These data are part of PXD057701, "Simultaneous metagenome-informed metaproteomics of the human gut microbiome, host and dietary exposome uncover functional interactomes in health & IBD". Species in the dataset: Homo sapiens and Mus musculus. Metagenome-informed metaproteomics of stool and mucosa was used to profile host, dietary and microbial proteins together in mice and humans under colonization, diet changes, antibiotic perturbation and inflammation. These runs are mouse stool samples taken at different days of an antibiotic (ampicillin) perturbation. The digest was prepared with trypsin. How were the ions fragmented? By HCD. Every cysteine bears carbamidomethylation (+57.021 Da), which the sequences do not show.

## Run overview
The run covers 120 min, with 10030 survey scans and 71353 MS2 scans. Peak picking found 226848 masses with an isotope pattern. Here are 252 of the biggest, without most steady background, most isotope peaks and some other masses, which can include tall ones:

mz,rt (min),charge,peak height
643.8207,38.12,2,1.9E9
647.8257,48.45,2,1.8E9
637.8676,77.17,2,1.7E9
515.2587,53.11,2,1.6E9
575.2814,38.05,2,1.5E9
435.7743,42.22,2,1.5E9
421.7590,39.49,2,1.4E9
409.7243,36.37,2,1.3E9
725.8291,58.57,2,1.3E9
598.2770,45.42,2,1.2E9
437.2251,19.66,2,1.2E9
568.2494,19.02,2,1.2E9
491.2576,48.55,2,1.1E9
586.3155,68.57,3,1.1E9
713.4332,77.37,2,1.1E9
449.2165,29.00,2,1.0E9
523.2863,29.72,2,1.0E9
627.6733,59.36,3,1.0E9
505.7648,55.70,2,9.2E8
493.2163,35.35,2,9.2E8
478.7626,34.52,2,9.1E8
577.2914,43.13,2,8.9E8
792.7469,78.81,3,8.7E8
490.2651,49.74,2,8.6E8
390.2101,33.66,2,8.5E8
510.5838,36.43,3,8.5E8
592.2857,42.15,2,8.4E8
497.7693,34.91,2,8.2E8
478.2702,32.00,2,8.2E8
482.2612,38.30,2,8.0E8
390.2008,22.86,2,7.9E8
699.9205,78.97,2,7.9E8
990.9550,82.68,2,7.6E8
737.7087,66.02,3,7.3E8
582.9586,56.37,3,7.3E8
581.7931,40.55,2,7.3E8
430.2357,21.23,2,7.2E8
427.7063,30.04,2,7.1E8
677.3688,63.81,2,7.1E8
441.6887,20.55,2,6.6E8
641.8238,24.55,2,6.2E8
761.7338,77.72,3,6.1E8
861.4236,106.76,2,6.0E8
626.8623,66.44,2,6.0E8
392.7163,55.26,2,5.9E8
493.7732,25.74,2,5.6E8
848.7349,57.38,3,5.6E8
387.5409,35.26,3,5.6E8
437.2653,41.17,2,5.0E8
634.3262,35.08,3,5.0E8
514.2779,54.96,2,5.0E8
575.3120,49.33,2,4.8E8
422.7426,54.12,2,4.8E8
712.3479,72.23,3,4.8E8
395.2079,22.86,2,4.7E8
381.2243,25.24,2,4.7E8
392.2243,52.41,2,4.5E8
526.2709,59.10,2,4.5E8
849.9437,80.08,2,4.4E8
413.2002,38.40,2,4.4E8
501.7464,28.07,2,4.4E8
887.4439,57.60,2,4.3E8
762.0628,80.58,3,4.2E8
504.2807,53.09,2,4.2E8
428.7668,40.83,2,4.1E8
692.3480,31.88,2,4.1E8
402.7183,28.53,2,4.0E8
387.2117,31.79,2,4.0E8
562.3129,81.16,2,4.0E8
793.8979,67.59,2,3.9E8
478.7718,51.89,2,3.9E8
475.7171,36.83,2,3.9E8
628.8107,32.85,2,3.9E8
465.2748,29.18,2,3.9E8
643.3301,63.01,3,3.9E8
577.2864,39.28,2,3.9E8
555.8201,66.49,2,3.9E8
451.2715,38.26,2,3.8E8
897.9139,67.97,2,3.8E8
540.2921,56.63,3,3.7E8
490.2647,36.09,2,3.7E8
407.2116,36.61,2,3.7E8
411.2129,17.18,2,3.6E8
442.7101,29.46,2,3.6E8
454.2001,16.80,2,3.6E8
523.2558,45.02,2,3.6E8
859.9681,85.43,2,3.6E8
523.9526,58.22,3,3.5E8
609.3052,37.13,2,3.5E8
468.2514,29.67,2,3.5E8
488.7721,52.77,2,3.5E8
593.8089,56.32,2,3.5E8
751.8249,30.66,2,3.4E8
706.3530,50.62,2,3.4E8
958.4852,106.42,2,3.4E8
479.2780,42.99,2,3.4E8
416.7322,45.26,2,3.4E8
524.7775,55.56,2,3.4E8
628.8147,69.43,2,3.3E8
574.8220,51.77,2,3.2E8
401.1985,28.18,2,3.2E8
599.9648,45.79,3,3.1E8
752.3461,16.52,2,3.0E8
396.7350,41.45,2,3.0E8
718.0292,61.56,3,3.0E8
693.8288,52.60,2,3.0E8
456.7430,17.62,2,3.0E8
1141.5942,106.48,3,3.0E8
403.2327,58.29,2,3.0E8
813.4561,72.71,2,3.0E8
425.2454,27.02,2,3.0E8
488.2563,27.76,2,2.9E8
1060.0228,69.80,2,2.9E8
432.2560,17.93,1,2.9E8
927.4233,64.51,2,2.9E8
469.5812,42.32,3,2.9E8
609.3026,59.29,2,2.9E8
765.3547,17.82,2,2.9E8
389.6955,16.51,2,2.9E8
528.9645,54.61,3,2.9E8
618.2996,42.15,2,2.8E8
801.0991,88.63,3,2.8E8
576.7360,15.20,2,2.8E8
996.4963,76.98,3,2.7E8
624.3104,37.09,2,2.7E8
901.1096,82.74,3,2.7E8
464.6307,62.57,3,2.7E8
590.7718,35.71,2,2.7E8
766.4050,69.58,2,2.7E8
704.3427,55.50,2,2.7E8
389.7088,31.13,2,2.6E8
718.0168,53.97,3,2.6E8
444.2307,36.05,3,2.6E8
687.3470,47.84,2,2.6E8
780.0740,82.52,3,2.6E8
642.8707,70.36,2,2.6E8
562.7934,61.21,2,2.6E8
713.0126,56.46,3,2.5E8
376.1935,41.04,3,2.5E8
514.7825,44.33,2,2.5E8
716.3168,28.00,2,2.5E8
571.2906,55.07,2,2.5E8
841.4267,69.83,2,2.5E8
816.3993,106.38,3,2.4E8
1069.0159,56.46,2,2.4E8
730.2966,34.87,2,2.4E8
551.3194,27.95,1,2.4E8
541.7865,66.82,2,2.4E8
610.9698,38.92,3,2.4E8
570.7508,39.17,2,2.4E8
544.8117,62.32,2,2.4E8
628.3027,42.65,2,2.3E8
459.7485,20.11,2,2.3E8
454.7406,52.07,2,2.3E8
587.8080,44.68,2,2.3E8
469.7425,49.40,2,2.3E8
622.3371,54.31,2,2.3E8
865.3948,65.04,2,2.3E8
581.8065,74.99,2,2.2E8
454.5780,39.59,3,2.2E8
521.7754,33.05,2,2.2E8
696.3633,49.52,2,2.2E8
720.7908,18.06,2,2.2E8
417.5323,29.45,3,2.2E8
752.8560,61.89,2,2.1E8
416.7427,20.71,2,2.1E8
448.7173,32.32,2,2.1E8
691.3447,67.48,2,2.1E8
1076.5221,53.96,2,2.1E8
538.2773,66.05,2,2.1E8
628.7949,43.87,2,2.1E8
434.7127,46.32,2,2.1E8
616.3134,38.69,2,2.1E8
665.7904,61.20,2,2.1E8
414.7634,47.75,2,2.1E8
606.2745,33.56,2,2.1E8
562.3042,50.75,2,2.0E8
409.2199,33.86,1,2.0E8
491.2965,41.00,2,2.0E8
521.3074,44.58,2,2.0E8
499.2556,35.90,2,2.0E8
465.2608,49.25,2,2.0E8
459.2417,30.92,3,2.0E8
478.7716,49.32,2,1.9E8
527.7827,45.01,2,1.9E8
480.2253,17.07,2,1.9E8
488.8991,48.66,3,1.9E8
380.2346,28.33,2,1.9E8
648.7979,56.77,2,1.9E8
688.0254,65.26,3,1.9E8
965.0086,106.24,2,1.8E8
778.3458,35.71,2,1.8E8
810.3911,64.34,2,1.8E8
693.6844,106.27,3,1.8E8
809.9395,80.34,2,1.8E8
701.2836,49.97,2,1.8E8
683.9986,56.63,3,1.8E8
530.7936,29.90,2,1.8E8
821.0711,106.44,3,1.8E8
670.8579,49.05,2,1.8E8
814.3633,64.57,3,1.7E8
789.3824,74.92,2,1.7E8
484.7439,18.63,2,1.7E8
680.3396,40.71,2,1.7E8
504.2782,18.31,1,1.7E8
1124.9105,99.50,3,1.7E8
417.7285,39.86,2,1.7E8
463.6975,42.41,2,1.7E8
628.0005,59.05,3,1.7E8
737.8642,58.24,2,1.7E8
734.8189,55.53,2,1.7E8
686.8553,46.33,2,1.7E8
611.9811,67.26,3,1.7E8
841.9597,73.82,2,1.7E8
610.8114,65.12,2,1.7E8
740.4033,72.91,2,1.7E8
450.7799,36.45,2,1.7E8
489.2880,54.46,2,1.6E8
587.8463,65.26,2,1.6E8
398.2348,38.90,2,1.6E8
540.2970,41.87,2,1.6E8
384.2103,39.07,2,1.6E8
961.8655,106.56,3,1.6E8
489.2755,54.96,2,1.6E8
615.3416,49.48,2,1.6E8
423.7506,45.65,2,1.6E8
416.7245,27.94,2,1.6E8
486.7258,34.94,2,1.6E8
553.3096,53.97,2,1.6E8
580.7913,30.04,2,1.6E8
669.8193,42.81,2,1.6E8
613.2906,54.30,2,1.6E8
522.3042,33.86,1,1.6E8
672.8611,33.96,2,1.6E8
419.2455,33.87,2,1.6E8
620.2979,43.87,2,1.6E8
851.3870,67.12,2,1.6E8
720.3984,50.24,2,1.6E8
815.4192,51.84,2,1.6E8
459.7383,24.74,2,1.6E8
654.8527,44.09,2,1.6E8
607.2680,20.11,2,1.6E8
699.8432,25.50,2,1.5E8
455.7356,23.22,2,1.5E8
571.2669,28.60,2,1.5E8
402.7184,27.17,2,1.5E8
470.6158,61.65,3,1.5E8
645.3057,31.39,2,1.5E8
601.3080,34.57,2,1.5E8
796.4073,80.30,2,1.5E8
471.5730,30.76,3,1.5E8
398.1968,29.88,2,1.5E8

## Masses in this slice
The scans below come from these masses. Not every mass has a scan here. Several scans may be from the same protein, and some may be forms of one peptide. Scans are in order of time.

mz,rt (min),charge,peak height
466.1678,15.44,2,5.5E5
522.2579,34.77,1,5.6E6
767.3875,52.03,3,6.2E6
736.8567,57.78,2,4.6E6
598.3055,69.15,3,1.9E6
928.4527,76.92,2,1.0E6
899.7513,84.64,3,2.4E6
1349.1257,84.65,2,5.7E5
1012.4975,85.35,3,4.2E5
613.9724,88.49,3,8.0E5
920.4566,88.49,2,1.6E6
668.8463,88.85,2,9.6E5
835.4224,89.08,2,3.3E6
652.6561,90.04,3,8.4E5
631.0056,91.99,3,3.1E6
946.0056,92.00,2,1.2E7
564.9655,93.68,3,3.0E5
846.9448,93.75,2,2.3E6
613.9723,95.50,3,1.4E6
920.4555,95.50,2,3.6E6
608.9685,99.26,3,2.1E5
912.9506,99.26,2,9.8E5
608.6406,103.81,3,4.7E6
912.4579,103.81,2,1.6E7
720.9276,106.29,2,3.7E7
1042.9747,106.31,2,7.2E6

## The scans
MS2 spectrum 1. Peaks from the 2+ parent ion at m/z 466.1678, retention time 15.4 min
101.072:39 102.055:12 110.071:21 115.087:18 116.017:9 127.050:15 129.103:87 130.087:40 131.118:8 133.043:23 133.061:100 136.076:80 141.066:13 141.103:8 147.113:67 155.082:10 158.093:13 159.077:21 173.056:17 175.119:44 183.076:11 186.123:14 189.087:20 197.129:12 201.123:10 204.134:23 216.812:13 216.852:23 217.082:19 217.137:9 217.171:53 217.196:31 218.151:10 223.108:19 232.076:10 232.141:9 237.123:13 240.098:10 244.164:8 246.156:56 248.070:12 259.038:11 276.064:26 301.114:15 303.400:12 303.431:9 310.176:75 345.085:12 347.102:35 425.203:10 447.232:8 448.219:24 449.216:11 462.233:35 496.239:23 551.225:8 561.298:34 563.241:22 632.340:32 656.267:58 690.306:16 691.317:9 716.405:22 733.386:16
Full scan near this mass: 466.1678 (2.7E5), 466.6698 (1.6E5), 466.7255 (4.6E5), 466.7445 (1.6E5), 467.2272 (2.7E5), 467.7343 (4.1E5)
Suggested sequence: DCCADYK - very high
From: Ectonucleotide pyrophosphatase/phosphodiesterase family member 3 (Enpp3, Q6DYE8, Mus musculus)
Fragment ions:
y1-H2O+	129.103
imm Y	136.076
y2+	310.176
y1+	147.113
y5+	656.267
y1-NH3+	130.087
internal CAD	347.102
b2+	276.064
imm C(cam)	133.043
y4+	496.239
a2+	248.070
y3+	425.203

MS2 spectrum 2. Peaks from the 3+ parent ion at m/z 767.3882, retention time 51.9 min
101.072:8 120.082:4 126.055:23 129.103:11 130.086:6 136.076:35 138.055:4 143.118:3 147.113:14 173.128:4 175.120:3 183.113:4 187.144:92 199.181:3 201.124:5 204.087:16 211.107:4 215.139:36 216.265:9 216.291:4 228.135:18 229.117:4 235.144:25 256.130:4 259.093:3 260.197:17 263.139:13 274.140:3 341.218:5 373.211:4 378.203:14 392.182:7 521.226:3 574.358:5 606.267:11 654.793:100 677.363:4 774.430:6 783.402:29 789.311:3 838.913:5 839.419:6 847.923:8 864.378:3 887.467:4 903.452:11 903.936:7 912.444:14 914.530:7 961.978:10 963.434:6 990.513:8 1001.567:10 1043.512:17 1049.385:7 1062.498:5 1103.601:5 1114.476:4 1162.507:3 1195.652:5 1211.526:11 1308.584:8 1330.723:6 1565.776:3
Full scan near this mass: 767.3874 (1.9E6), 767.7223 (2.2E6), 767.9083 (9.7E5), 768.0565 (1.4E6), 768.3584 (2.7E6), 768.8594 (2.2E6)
Suggested sequence: TIYVEEPDSAGHSSGPVSAGVIK - very high
From: Ectonucleotide pyrophosphatase/phosphodiesterase family member 3 (Enpp3, Q6DYE8, Mus musculus)
Fragment ions:
a2+	187.144
b2+	215.139
imm Y	136.076
y17++	783.402
internal YV-CO	235.144
internal AGV	228.135
y2+	260.197
y21++	1043.512
b3+	378.203
y19++	912.444
y1+	147.113
internal YV	263.139
y1-H2O+	129.103
y20++	961.978
y11+	1001.567
y18++	847.923
internal YVE	392.182
y19-NH3++	903.936
y10+	914.530
y1-NH3+	130.086
y18-H2O++ M+1	839.419
y6+	574.358
internal VE-CO	201.124
internal AGVI	341.218
y13+	1195.652
y18-H2O++	838.913
y15++	677.363
internal VE	229.117
internal VE-H2O	211.107
internal YVEE	521.226
internal EE	259.093

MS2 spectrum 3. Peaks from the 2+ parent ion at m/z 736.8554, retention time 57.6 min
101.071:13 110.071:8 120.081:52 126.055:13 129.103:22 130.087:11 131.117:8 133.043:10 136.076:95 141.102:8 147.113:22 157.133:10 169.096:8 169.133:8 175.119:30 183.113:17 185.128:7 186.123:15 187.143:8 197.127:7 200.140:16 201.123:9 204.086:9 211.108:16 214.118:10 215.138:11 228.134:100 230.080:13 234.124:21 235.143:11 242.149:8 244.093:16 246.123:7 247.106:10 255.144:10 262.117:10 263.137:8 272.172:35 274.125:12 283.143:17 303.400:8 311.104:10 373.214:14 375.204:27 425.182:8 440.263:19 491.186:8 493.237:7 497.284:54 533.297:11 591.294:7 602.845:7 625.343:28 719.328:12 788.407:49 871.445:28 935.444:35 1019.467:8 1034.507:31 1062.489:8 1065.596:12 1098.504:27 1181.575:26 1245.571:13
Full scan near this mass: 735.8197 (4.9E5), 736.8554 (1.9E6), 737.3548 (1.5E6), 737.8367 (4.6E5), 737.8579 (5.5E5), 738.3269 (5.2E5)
Suggested sequence: INFYM[+15.9949]YQGPAPR - very high
From: Ectonucleotide pyrophosphatase/phosphodiesterase family member 3 (Enpp3, Q6DYE8, Mus musculus)
Fragment ions:
b2+	228.134
imm Y	136.076
y5+	497.284
imm F	120.081
y7+	788.407
y2+	272.172
y8+	935.444
y9-CH4SO+	1034.507
y1+	175.119
y6+	625.343
y8-CH4SO+	871.445
b3+	375.204
y9+	1098.504
y10-CH4SO+	1181.575
internal NF-CO	234.124
y4+	440.263
internal QGP	283.143
a2+	200.140
b2-NH3+	211.108
y10+	1245.571
imm Q	101.071
internal YM[+15.9949]	311.104
y2-NH3+	255.144
internal NF	262.117
internal NFY	425.182
internal PA	169.096
internal PA-CO	141.102

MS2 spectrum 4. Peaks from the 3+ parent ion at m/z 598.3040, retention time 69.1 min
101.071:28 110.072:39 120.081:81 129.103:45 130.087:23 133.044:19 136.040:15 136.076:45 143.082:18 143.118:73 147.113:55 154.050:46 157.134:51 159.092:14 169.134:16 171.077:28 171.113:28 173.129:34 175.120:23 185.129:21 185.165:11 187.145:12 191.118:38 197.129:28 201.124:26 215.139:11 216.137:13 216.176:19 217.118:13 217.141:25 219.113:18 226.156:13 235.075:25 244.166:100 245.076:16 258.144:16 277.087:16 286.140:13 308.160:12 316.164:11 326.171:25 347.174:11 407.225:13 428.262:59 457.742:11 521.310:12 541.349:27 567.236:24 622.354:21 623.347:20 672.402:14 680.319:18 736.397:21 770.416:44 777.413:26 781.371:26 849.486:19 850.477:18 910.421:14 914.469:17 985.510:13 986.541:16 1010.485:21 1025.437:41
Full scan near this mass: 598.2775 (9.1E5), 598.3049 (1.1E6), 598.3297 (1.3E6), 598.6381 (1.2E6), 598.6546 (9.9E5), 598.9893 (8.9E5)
Suggested sequence: SM[+15.9949]EAIFLAHGPSFIEK - high
From: Ectonucleotide pyrophosphatase/phosphodiesterase family member 3 (Enpp3, Q6DYE8, Mus musculus)
Fragment ions:
imm F	120.081
y1+	147.113
y1-H2O+	129.103
imm H	110.072
b2-CH4SO+	171.077
y7+	777.413
b2+	235.075
y1-NH3+	130.087
y5+	623.347
y8+	914.469
y2-H2O+	258.144
y9+	985.510
y8++	457.742
Probable co-eluting peptide: AFQINTFNLK/2 at m/z 598.33, with b2+ 219.113, b3+ 347.174, y4+ 521.310, y5+ 622.354, y6+ 736.397, y7+ 849.486

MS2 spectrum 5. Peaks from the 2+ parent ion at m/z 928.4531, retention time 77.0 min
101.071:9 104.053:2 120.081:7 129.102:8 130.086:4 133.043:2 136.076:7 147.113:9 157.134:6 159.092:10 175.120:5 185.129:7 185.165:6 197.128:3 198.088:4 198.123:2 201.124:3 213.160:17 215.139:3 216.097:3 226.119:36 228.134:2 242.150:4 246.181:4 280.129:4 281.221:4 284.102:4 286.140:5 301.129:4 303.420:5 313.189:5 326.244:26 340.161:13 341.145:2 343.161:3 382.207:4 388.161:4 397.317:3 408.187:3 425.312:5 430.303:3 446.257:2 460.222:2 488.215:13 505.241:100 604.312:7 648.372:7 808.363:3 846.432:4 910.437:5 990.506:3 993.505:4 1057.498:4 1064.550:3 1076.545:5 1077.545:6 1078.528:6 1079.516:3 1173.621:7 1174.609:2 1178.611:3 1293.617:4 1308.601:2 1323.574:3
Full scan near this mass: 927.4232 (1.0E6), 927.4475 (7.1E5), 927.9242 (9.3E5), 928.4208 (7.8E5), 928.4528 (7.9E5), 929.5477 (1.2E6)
Suggested sequence: ALQSVDNAFGM[+15.9949]LM[+15.9949]EGLK - high
From: Ectonucleotide pyrophosphatase/phosphodiesterase family member 3 (Enpp3, Q6DYE8, Mus musculus)
Fragment ions:
y1+	147.113
imm Q	101.071
y1-H2O+	129.102
b2+	185.129
imm F	120.081
a2+	157.134
b3+	313.189
y8+	910.437
y9-CH4SO+	993.505
y9+	1057.498
y12-CH4SO+	1293.617
y1-NH3+	130.086
b4-H2O+	382.207
y10-CH4SO+	1064.550
y4+	446.257
imm M	104.053

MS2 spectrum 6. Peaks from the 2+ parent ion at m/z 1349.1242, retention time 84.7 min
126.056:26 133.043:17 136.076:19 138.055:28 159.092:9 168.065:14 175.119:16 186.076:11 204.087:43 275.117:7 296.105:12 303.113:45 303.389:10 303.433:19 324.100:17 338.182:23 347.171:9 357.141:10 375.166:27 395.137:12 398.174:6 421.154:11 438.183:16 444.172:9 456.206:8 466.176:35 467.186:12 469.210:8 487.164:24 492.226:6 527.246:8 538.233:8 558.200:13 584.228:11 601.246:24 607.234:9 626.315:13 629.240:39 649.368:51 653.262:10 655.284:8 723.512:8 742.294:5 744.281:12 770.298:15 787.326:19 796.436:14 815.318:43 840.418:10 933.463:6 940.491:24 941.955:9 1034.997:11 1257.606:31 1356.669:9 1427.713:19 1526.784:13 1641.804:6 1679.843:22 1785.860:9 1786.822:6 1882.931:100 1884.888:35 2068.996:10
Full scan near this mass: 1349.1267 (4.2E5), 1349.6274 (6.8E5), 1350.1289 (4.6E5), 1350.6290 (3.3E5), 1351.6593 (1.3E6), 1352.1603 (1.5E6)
Suggested sequence: AACYYWPGSDVAVN[+203.0794]GSFPTIYR - high
From: Ectonucleotide pyrophosphatase/phosphodiesterase family member 3 (Enpp3, Q6DYE8, Mus musculus)
Fragment ions:
y16+	1882.931
y5+	649.368
b3+	303.113
b6+	815.318
b5+	629.240
b4+	466.176
y9+	1257.606
y8+	940.491
internal CYY	487.164
a5+	601.246
y2+	338.182
y11+	1427.713
imm Y	136.076
a6+	787.326
imm C(cam)	133.043
internal CY	324.100
y1+	175.119
a4+	438.183
y6+	796.436
internal ACYY	558.200
y12+	1526.784
internal CY-CO	296.105
internal ACY	395.137
y17++	1034.997
y17+	2068.996
internal PGSD	357.141
y16++	941.955
y10+	1356.669
imm W	159.092
y15+	1785.860
internal PGSDVA	527.246
internal PGSDV	456.206
a3+	275.117
y13+	1641.804
y16-NH3++	933.463

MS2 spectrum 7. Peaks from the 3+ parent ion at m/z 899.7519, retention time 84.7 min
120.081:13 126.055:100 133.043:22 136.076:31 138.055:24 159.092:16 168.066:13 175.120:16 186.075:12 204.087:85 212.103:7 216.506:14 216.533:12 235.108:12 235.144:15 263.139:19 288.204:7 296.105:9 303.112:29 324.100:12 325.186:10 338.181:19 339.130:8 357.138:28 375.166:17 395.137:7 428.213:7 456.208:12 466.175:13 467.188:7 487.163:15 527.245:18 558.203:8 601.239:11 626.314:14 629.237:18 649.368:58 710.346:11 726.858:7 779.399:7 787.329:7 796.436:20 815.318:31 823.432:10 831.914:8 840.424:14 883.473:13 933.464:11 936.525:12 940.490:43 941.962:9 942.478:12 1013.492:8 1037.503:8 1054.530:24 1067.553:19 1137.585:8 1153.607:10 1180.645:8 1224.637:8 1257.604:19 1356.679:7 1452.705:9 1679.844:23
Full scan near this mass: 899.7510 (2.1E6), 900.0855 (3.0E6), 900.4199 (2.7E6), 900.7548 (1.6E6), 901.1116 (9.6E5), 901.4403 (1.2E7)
Same neutral mass as scan 6, in a different charge state and at about the same time. A modification may sit on another residue here, which would move the fragments between the two sites. The peaks in common include scan 6's b5+, b6+, y1+, y2+, y5+, y6+, y8+ and y16++.
Suggested sequence: AACYYWPGS[+203.0794]DVAVNGSFPTIYR - moderate
From: Ectonucleotide pyrophosphatase/phosphodiesterase family member 3 (Enpp3, Q6DYE8, Mus musculus), if the peptide is right
Fragment ions:
y5+	649.368
y8+	940.490
imm Y	136.076
b6+	815.318
b3+	303.112
y9+	1054.530
imm C(cam)	133.043
y6+	796.436
y2+	338.181
b5+	629.237
y1+	175.120
imm W	159.092
internal CYY	487.163
imm F	120.081
b4+	466.175
y7+	883.473
y10+	1153.607
y5++	325.186
y16++	941.962
y11+	1224.637
y9-NH3+	1037.503
internal ACYY	558.203
internal ACY	395.137
y6-NH3+	779.399

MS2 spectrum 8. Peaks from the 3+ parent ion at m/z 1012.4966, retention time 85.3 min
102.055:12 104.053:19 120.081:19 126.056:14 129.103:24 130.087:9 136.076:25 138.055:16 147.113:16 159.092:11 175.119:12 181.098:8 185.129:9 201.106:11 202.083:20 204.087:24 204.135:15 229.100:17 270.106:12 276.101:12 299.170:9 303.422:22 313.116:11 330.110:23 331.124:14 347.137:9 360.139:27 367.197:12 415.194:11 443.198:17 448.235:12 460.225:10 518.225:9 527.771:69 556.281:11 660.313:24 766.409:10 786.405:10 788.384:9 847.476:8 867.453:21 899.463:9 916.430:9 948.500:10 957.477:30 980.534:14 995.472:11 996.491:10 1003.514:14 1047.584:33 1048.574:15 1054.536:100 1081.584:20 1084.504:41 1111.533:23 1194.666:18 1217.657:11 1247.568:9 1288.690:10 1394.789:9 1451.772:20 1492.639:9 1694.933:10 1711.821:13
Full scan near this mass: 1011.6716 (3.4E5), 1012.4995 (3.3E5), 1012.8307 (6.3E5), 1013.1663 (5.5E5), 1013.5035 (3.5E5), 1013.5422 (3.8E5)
Suggested sequence: MPMWSSYTVLKPGDTSSLPPTVPDCLR - high
From: Ectonucleotide pyrophosphatase/phosphodiesterase family member 3 (Enpp3, Q6DYE8, Mus musculus)
Fragment ions:
y9+	1054.536
y9++	527.771
y8+	957.477
b3+	360.139
imm Y	136.076
y5+	660.313
imm M	104.053
b2+	229.100
y16+	1711.821
y3+	448.235
internal PGD	270.106
y1+	175.119
imm W	159.092
a2+	201.106
b14-H2O++	788.384

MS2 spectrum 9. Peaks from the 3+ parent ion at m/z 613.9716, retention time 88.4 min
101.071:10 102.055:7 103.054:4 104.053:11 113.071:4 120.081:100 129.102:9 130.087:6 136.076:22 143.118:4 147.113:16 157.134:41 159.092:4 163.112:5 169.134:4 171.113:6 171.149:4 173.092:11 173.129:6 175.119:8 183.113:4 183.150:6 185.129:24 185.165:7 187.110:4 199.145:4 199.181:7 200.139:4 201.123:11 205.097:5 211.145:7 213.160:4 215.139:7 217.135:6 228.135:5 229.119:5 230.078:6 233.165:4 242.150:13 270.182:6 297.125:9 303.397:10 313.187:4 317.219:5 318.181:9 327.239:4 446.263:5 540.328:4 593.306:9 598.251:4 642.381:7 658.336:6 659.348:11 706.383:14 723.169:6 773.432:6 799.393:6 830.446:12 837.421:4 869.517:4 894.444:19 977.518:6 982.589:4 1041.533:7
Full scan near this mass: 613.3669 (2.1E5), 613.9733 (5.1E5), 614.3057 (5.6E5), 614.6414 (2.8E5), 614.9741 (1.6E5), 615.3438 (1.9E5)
Relative to scan 5, the neutral mass is about 16.00 Da lighter. Shared peaks include scan 5's b2+, b3+, y1+ and y4+. Shifted by that mass: that scan's y8+ to 894.444.
Suggested sequence: ALQSVDNAFGMLM[+15.9949]EGLK - very high
From: Ectonucleotide pyrophosphatase/phosphodiesterase family member 3 (Enpp3, Q6DYE8, Mus musculus)
Fragment ions:
imm F	120.081
a2+	157.134
b2+	185.129
y8+	894.444
y1+	147.113
y6+	706.383
internal LQ	242.150
y8-CH4SO+	830.446
imm M	104.053
imm Q	101.071
y1-H2O+	129.102
y6-CH4SO+	642.381
imm E	102.055
y9-CH4SO+	977.518
internal DN	230.078
b8+	799.393
y1-NH3+	130.087
internal GL	171.113
internal FG	205.097
y3+	317.219
y4+	446.263
internal GL-CO	143.118
b3+	313.187
internal SV	187.110
y7+	837.421

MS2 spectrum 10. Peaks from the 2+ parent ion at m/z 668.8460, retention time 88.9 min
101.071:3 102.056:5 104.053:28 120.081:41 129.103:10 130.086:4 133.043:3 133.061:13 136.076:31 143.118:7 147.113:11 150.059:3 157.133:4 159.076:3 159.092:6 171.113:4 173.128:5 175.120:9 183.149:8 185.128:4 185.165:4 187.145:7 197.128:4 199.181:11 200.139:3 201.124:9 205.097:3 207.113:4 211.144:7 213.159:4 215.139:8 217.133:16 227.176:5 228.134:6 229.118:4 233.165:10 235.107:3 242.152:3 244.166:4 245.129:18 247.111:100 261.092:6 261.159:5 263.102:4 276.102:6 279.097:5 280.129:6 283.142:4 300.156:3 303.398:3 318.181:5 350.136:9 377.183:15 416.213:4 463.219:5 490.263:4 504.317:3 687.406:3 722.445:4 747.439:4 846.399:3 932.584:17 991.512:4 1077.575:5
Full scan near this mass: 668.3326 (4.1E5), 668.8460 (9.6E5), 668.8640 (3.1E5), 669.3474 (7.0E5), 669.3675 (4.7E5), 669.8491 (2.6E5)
Suggested sequence: YDALITSNLVPM - very high
From: Ectonucleotide pyrophosphatase/phosphodiesterase family member 3 (Enpp3, Q6DYE8, Mus musculus)
Fragment ions:
y2+	247.111
imm Y	136.076
imm M	104.053
b3+	350.136
b4+	463.219
b2+	279.097
b9+	991.512
internal ITSN	416.213
internal DAL	300.156
y1+	150.059

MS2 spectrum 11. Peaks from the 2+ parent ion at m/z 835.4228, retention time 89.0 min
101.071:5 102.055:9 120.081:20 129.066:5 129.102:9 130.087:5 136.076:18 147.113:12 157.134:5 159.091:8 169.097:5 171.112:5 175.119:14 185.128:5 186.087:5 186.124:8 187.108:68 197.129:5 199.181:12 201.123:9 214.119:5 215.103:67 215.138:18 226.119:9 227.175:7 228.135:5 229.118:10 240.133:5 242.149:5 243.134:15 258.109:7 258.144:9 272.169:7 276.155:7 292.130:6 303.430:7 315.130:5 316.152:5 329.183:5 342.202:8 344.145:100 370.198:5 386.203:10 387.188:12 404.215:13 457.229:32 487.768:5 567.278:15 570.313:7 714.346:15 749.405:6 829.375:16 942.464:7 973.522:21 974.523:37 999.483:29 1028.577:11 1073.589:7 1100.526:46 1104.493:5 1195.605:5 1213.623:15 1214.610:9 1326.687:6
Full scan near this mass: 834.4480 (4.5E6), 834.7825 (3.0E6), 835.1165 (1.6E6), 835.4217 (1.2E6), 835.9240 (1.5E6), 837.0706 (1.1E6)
Suggested sequence: DVELLTGLDFYQEK - very high
From: Ectonucleotide pyrophosphatase/phosphodiesterase family member 3 (Enpp3, Q6DYE8, Mus musculus)
Fragment ions:
b3+	344.145
a2+	187.108
b2+	215.103
y9+	1100.526
b4+	457.229
y8+	999.483
imm F	120.081
imm Y	136.076
internal LT	215.138
y6+	829.375
internal EL	243.134
y4+	567.278
y10+	1213.623
y5+	714.346
y3+	404.215
y3-NH3+	387.188
y1+	147.113
internal LL-CO	199.181
internal VE	229.118
y3-H2O+	386.203
imm E	102.055
internal VE-CO	201.123
y1-H2O+	129.102
y2-H2O+	258.144
internal VEL	342.202
internal LL	227.175
y2+	276.155
internal QE	258.109
y7+	942.464
b5+	570.313
y11+	1326.687
internal YQ	292.130
internal GL	171.112
a3+	316.152
imm Q	101.071
y1-NH3+	130.087
internal LT-H2O	197.129
y10-H2O+	1195.605

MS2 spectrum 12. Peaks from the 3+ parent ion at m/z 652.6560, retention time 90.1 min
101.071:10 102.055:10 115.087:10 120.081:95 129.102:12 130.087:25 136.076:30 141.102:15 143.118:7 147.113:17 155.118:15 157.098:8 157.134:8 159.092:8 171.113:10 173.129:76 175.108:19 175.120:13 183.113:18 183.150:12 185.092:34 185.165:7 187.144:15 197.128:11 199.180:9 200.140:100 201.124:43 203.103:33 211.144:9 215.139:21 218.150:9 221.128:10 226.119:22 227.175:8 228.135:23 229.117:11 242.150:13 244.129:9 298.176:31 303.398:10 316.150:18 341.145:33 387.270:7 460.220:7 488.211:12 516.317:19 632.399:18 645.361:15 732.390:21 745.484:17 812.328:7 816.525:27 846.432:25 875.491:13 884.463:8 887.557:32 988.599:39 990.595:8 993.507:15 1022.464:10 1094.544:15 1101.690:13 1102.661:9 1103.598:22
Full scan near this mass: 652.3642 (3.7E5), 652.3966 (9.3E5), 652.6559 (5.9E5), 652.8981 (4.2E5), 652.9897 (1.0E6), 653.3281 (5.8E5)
Suggested sequence: NIPQDFFTFNSEEIVR - very high
From: Ectonucleotide pyrophosphatase/phosphodiesterase family member 3 (Enpp3, Q6DYE8, Mus musculus)
Fragment ions:
a2+	200.140
imm F	120.081
internal PQD	341.145
y7+	846.432
b2+	228.135
y6+	732.390
y4+	516.317
y9+	1094.544
y8+	993.507
y5+	645.361
y1+	175.120
imm E	102.055
imm Q	101.071
y3+	387.270
Probable co-eluting peptide: TTLTAAITTVLAK/2 at m/z 652.40, with y1+ 147.113, b2+ 203.103, y2+ 218.150, y6+ 632.399, y7+ 745.484, y8+ 816.525, y9+ 887.557, y11+ 1101.690

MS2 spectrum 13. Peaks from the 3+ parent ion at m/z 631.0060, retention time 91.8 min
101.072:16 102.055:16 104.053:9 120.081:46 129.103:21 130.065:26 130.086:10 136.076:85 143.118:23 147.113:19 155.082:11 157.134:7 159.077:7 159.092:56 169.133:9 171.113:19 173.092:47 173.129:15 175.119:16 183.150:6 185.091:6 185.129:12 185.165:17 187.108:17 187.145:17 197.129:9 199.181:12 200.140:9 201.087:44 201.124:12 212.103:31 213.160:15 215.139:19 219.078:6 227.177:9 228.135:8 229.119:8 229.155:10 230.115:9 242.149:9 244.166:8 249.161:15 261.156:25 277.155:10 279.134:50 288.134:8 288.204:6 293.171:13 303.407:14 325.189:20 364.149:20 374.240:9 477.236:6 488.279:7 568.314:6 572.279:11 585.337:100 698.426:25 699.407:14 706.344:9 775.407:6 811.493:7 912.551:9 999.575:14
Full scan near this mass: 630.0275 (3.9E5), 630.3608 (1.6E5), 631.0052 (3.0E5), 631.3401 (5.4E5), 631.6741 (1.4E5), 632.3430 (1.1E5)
Suggested sequence: AEYLQTWSTLLPNINK - very high
From: Ectonucleotide pyrophosphatase/phosphodiesterase family member 3 (Enpp3, Q6DYE8, Mus musculus)
Fragment ions:
y5+	585.337
imm Y	136.076
imm W	159.092
a2+	173.092
b2+	201.087
internal PN	212.103
y2+	261.156
y6+	698.426
y1-H2O+	129.103
b3+	364.149
internal LPN	325.189
y1+	147.113
internal TL	215.139
internal TL-CO	187.145
imm E	102.055
imm Q	101.072
internal YL-CO	249.161
y9+	999.575
y5++	293.171
internal LL-CO	199.181
y1-NH3+	130.086
internal YL	277.155
internal NI-CO	200.140
internal QT	230.115
y8+	912.551
internal TL-H2O	197.129
y3+	374.240
internal LQ	242.149
b6+	706.344
internal LL	227.177
internal NI	228.135
internal TW	288.134
y4+	488.279
y7+	811.493
y5-NH3+	568.314
b4+	477.236

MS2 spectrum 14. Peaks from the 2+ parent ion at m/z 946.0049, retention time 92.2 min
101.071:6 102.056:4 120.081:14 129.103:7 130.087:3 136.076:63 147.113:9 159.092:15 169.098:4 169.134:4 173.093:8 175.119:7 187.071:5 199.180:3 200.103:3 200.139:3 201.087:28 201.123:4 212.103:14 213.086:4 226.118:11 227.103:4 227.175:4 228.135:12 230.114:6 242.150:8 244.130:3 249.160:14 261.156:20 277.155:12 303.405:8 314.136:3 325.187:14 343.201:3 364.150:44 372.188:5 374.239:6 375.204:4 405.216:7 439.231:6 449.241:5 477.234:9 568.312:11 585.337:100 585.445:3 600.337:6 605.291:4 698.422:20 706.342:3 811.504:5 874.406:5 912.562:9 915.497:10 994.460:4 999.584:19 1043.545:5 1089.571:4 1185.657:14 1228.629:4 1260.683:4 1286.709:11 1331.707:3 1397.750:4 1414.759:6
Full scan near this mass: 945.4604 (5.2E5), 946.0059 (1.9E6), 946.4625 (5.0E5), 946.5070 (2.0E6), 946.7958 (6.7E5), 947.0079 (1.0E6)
The same neutral mass as scan 13, in a different charge state and at about the same time. Shared peaks include that scan's b6+, y1+, y2+, y3+, y5+, y6+, y7+ and y9+.
Suggested sequence: AEYLQTWSTLLPNINK - very high
From: Ectonucleotide pyrophosphatase/phosphodiesterase family member 3 (Enpp3, Q6DYE8, Mus musculus)
Fragment ions:
y5+	585.337
imm Y	136.076
b3+	364.150
b2+	201.087
y6+	698.422
y2+	261.156
y9+	999.584
imm W	159.092
internal LPN	325.187
internal PN	212.103
internal YL-CO	249.160
y10+	1185.657
internal YL	277.155
internal NI	228.135
y11+	1286.709
y5-NH3+	568.312
y1+	147.113
b4+	477.234
internal LQ	242.150
a2+	173.093
y1-H2O+	129.103
internal YLQ	405.216
y3+	374.239
internal QT	230.114
y12+	1414.759
imm Q	101.071
internal PNIN	439.231
a4+	449.241
b7-H2O+	874.406
y7+	811.504
b5+	605.291
internal LL	227.175
y12-NH3+	1397.750
imm E	102.056
y2-NH3+	244.130
internal NI-CO	200.139
y1-NH3+	130.087
internal LQT	343.201
internal LL-CO	199.180
b6+	706.342

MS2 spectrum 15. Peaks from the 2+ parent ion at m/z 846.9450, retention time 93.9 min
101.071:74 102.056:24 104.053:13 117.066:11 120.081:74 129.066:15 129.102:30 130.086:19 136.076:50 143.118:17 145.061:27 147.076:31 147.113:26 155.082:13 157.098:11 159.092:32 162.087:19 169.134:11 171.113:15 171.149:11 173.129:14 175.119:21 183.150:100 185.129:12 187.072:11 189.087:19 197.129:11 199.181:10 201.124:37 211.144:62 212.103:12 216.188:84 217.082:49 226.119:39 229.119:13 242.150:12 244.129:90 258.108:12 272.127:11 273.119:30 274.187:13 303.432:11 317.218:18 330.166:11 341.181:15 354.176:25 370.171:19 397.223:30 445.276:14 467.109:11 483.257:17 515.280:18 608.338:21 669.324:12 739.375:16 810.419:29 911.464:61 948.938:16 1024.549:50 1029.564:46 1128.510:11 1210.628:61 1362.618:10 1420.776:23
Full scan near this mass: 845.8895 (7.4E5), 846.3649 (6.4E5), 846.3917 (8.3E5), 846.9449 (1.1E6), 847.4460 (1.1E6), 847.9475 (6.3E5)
Suggested sequence: SGQPIWLTAMYQGLK - very high
From: Ectonucleotide pyrophosphatase/phosphodiesterase family member 3 (Enpp3, Q6DYE8, Mus musculus)
Fragment ions:
imm Q	101.071
y10+	1210.628
y8+	911.464
y9+	1024.549
imm Y	136.076
imm W	159.092
internal PIW	397.223
y1-H2O+	129.102
b3+	273.119
y7+	810.419
b2+	145.061
y1+	147.113
y12+	1420.776
y5+	608.338
b4+	370.171
y1-NH3+	130.086
y3+	317.218
b5+	483.257
y6+	739.375
y4+	445.276
imm M	104.053
a2+	117.066

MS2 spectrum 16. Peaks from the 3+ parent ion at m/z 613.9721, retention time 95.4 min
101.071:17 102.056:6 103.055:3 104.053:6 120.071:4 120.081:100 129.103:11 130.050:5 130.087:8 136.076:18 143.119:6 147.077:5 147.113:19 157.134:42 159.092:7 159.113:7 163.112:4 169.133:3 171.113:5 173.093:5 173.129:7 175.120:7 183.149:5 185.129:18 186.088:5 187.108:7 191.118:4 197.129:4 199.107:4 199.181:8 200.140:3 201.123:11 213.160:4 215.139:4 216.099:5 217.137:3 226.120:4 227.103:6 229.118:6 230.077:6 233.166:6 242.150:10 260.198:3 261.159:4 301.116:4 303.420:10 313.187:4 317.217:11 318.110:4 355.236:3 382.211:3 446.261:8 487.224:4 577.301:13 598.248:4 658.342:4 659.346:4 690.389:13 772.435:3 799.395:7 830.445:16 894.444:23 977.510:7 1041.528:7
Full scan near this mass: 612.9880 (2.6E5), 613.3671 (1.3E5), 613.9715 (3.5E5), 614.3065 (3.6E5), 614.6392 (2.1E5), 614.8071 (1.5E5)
Same precursor as scan 9, but 7 min later. A modification may sit on another residue here, which would move the fragments between the two sites. The peaks in common include scan 9's b2+, b3+, b8+, y1+, y3+, y4+ and y8+.
Suggested sequence: ALQSVDNAFGM[+15.9949]LMEGLK - very high
From: Ectonucleotide pyrophosphatase/phosphodiesterase family member 3 (Enpp3, Q6DYE8, Mus musculus)
Fragment ions:
imm F	120.081
a2+	157.134
y8+	894.444
y1+	147.113
b2+	185.129
imm Q	101.071
y8-CH4SO+	830.445
y5+	577.301
y6+	690.389
y1-H2O+	129.103
y3+	317.217
internal LQ	242.150
y4+	446.261
y1-NH3+	130.087
y3++	159.113
internal SV	187.108
b8+	799.395
y9-CH4SO+	977.510
internal GL-CO	143.119
imm M	104.053
internal DN	230.077
imm E	102.056
internal GL	171.113
internal QS	216.099
internal NA	186.088
b3+	313.187
internal DNA	301.116
internal MEG	318.110
y2+	260.198
b4-H2O+	382.211

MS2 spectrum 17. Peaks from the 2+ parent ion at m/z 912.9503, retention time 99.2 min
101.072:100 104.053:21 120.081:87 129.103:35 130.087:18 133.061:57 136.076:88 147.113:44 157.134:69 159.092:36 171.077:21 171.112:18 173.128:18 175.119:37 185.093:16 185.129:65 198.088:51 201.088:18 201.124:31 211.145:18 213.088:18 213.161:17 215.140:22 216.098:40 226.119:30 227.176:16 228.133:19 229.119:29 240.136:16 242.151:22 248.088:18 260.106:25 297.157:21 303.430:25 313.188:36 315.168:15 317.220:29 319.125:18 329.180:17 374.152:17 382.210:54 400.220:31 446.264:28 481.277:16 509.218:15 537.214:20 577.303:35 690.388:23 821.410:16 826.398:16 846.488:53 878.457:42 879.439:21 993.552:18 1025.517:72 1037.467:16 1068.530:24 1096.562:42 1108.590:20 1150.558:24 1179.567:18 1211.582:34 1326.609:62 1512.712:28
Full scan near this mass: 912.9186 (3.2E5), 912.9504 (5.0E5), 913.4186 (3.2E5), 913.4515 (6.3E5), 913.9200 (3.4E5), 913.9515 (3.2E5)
Against scan 9, the neutral mass is about 15.01 Da lighter. Recurring here: that scan's b2+, b3+, y1+, y3+ and y4+.
Suggested sequence: ALQSVDN[+0.9840]AFGMLMEGLK - very high
From: Ectonucleotide pyrophosphatase/phosphodiesterase family member 3 (Enpp3, Q6DYE8, Mus musculus)
Fragment ions:
imm Q	101.072
imm F	120.081
y9+	1025.517
a2+	157.134
b2+	185.129
y12+	1326.609
b4-H2O+	382.210
internal QS-H2O	198.088
y1+	147.113
y10+	1096.562
y8+	878.457
internal QS	216.098
b3+	313.188
y1-H2O+	129.103
y5+	577.303
y11+	1211.582
b4+	400.220
y3+	317.220
y14+	1512.712
y4+	446.264
y6+	690.388
internal LQ	242.151
imm M	104.053
internal QSV-H2O	297.157
internal GL	171.112
y1-NH3+	130.087
internal LQS	329.180
b5-H2O+	481.277
internal QSV	315.168

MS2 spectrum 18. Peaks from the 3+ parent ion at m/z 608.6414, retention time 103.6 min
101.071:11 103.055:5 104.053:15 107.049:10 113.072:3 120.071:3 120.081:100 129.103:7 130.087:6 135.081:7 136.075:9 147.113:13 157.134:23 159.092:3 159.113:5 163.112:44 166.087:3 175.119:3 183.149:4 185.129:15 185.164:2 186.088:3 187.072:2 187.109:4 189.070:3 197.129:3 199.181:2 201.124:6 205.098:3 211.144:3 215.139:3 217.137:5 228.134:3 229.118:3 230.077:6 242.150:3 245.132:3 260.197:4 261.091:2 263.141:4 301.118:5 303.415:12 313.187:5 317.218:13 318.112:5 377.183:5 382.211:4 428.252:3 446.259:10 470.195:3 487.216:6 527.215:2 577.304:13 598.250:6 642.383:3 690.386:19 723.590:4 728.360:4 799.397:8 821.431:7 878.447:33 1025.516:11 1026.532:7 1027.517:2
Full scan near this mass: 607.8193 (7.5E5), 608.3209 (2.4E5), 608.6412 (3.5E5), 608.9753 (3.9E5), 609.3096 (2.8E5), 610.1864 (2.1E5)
Against scan 17, the neutral mass is about 0.98 Da lighter. Recurring here: scan 17's b3+, y1+, y3+, y4+, y5+, y6+, y8+ and y9+.
Suggested sequence: ALQSVDNAFGMLMEGLK - very high
From: Ectonucleotide pyrophosphatase/phosphodiesterase family member 3 (Enpp3, Q6DYE8, Mus musculus)
Fragment ions:
imm F	120.081
y8+	878.447
a2+	157.134
y6+	690.386
imm M	104.053
b2+	185.129
y5+	577.304
y3+	317.218
y1+	147.113
y9+	1025.516
imm Q	101.071
y4+	446.259
b8+	799.397
y1-H2O+	129.103
y7+	821.431
y1-NH3+	130.087
internal DN	230.077
internal ML-CO	217.137
y3++	159.113
internal MEG	318.112
b3+	313.187
b7+	728.360
y2+	260.197
internal SV	187.109
b4-H2O+	382.211
y4-H2O+	428.252
internal FG	205.098
internal ML	245.132
internal LQ	242.150
internal NA	186.088
internal GM	189.070
internal ME	261.091
internal EG	187.072

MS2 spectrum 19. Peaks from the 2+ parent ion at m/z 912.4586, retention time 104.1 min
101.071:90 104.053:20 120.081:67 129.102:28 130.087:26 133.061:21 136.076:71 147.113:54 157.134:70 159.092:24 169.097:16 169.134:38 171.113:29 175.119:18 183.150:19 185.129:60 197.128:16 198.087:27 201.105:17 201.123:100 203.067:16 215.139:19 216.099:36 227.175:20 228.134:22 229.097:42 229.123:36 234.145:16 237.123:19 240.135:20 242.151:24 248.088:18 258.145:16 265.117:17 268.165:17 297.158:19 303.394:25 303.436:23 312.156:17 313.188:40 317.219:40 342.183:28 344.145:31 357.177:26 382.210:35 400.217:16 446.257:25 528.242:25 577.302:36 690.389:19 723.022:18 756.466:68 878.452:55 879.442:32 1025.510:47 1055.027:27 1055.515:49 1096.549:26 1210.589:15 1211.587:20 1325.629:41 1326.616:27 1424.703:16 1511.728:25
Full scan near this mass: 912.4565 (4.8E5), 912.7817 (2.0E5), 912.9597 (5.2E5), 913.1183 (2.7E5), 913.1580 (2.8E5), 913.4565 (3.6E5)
Same neutral mass as scan 18, in a different charge state. Recurring here: that scan's b3+, y1+, y3+, y4+, y5+, y6+, y8+ and y9+.
Suggested sequence: ALQSVDNAFGMLMEGLK - very high
From: Ectonucleotide pyrophosphatase/phosphodiesterase family member 3 (Enpp3, Q6DYE8, Mus musculus)
Fragment ions:
imm Q	101.071
a2+	157.134
imm F	120.081
b2+	185.129
y8+	878.452
y1+	147.113
y9+	1025.510
y12+	1325.629
b3+	313.188
y3+	317.219
y5+	577.302
b4-H2O+	382.210
y1-H2O+	129.102
y1-NH3+	130.087
y10+	1096.549
y14+	1511.728
y4+	446.257
y11+ M+1	1211.587
imm M	104.053
y6+	690.389
y13+	1424.703
b4+	400.217
y11+	1210.589

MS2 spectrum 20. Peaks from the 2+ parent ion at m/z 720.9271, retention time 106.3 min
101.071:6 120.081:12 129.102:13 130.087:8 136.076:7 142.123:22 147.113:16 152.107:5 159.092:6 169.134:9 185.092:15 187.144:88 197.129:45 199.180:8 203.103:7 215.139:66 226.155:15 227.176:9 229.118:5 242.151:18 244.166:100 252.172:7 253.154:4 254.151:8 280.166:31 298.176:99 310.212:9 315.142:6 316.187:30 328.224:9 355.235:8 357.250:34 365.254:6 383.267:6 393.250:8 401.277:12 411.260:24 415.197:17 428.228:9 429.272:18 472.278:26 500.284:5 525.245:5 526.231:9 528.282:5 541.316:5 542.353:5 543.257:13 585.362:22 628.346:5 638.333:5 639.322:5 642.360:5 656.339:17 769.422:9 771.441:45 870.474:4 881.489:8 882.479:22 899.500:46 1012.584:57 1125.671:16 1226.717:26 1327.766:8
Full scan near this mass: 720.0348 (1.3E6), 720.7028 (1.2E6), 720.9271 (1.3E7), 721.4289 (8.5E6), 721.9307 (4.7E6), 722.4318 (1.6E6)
Suggested sequence: ITTLLQWLDLPK - very high
From: Ectonucleotide pyrophosphatase/phosphodiesterase family member 3 (Enpp3, Q6DYE8, Mus musculus)
Fragment ions:
y2+	244.166
b3-H2O+	298.176
a2+	187.144
b2+	215.139
y8+	1012.584
y7+	899.500
y6+	771.441
b2-H2O+	197.129
y3+	357.250
b3+	316.187
y4+	472.278
y10+	1226.717
b4-H2O+	411.260
y5+	585.362
y7-NH3+	882.479
b4+	429.272
internal LQ	242.151
internal WLD	415.197
y9+	1125.671
y1+	147.113
y2-H2O+	226.155
internal TT-H2O	185.092
y1-H2O+	129.102
internal QWLD	543.257
a4+	401.277
internal TLL-H2O	310.212
internal TLL	328.224
internal LL	227.176
internal LQW	428.228
internal LL-CO	199.180
y7-H2O+	881.489
internal LLQ	355.235
y11+	1327.766
y1-NH3+	130.087
internal TT	203.103
imm Q	101.071
imm W	159.092
b5+	542.353
internal WLDL	528.282
internal LLQW	541.316
internal LD	229.118

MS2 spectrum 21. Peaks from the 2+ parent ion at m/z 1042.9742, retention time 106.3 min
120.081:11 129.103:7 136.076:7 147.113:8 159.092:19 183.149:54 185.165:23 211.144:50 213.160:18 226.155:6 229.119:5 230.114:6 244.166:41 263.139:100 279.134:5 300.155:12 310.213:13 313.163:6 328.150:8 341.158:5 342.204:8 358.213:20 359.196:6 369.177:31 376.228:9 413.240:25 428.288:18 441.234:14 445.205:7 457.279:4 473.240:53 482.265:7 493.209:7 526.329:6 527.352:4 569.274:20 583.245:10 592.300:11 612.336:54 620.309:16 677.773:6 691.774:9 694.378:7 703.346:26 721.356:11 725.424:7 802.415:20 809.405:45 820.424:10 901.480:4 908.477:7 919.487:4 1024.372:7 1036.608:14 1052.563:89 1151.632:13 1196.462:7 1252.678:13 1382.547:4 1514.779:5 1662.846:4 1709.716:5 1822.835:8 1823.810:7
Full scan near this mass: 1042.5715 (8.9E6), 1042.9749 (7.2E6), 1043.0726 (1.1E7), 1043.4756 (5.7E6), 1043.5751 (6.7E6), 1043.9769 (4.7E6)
Suggested sequence: DQTHTPDSCPGWLDVLPF - moderate
From: Ectonucleotide pyrophosphatase/phosphodiesterase family member 3 (Enpp3, Q6DYE8, Mus musculus), if the peptide is right
Fragment ions:
y2+	263.139
y3-H2O+	358.213
imm W	159.092
imm F	120.081
b5+	583.245
b12++	691.774
y3+	376.228
b16+	1822.835
b11+	1196.462
y16-H2O+	1823.810
b9-H2O+	1024.372
b15+	1709.716
b12+	1382.547
y4-H2O+	457.279

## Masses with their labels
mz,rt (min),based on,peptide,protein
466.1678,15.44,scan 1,DCCADYK,Enpp3
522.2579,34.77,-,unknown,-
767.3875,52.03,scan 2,TIYVEEPDSAGHSSGPVSAGVIK,Enpp3
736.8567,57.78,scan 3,INFYM[+15.9949]YQGPAPR,Enpp3
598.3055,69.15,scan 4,SM[+15.9949]EAIFLAHGPSFIEK,Enpp3
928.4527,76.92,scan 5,ALQSVDNAFGM[+15.9949]LM[+15.9949]EGLK,Enpp3
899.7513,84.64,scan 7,AACYYWPGS[+203.0794]DVAVNGSFPTIYR (uncertain),"Enpp3, if the peptide is right"
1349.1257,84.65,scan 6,AACYYWPGSDVAVN[+203.0794]GSFPTIYR,Enpp3
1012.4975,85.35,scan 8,MPMWSSYTVLKPGDTSSLPPTVPDCLR,Enpp3
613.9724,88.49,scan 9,ALQSVDNAFGMLM[+15.9949]EGLK,Enpp3
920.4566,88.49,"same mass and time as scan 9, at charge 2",ALQSVDNAFGMLM[+15.9949]EGLK,Enpp3
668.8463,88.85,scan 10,YDALITSNLVPM,Enpp3
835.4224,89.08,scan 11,DVELLTGLDFYQEK,Enpp3
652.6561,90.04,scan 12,NIPQDFFTFNSEEIVR,Enpp3
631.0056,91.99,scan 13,AEYLQTWSTLLPNINK,Enpp3
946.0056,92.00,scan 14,AEYLQTWSTLLPNINK,Enpp3
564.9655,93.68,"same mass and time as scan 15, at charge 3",SGQPIWLTAMYQGLK,Enpp3
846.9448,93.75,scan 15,SGQPIWLTAMYQGLK,Enpp3
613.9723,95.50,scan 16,ALQSVDNAFGM[+15.9949]LMEGLK,Enpp3
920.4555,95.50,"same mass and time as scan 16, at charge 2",ALQSVDNAFGM[+15.9949]LMEGLK,Enpp3
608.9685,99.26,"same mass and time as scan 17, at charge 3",ALQSVDN[+0.9840]AFGMLMEGLK,Enpp3
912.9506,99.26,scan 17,ALQSVDN[+0.9840]AFGMLMEGLK,Enpp3
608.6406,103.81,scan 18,ALQSVDNAFGMLMEGLK,Enpp3
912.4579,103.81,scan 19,ALQSVDNAFGMLMEGLK,Enpp3
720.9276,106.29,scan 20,ITTLLQWLDLPK,Enpp3
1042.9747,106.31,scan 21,DQTHTPDSCPGWLDVLPF (uncertain),"Enpp3, if the peptide is right"

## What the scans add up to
- Scans 1, 2, 3, 4, 5, 6, 8, 9, 10, 11, 12, 13, 14, 15, 16, 17, 18, 19 and 20: 13 peptides of Ectonucleotide pyrophosphatase/phosphodiesterase family member 3 (Enpp3, Q6DYE8, Mus musculus). These scans cover residues 124-130, 171-186, 251-287, 299-310, 318-357, 393-404, 409-424, 490-505, 640-666, 705-716 and 840-853 of its 874 residues. Scans 7 and 21 may belong here too.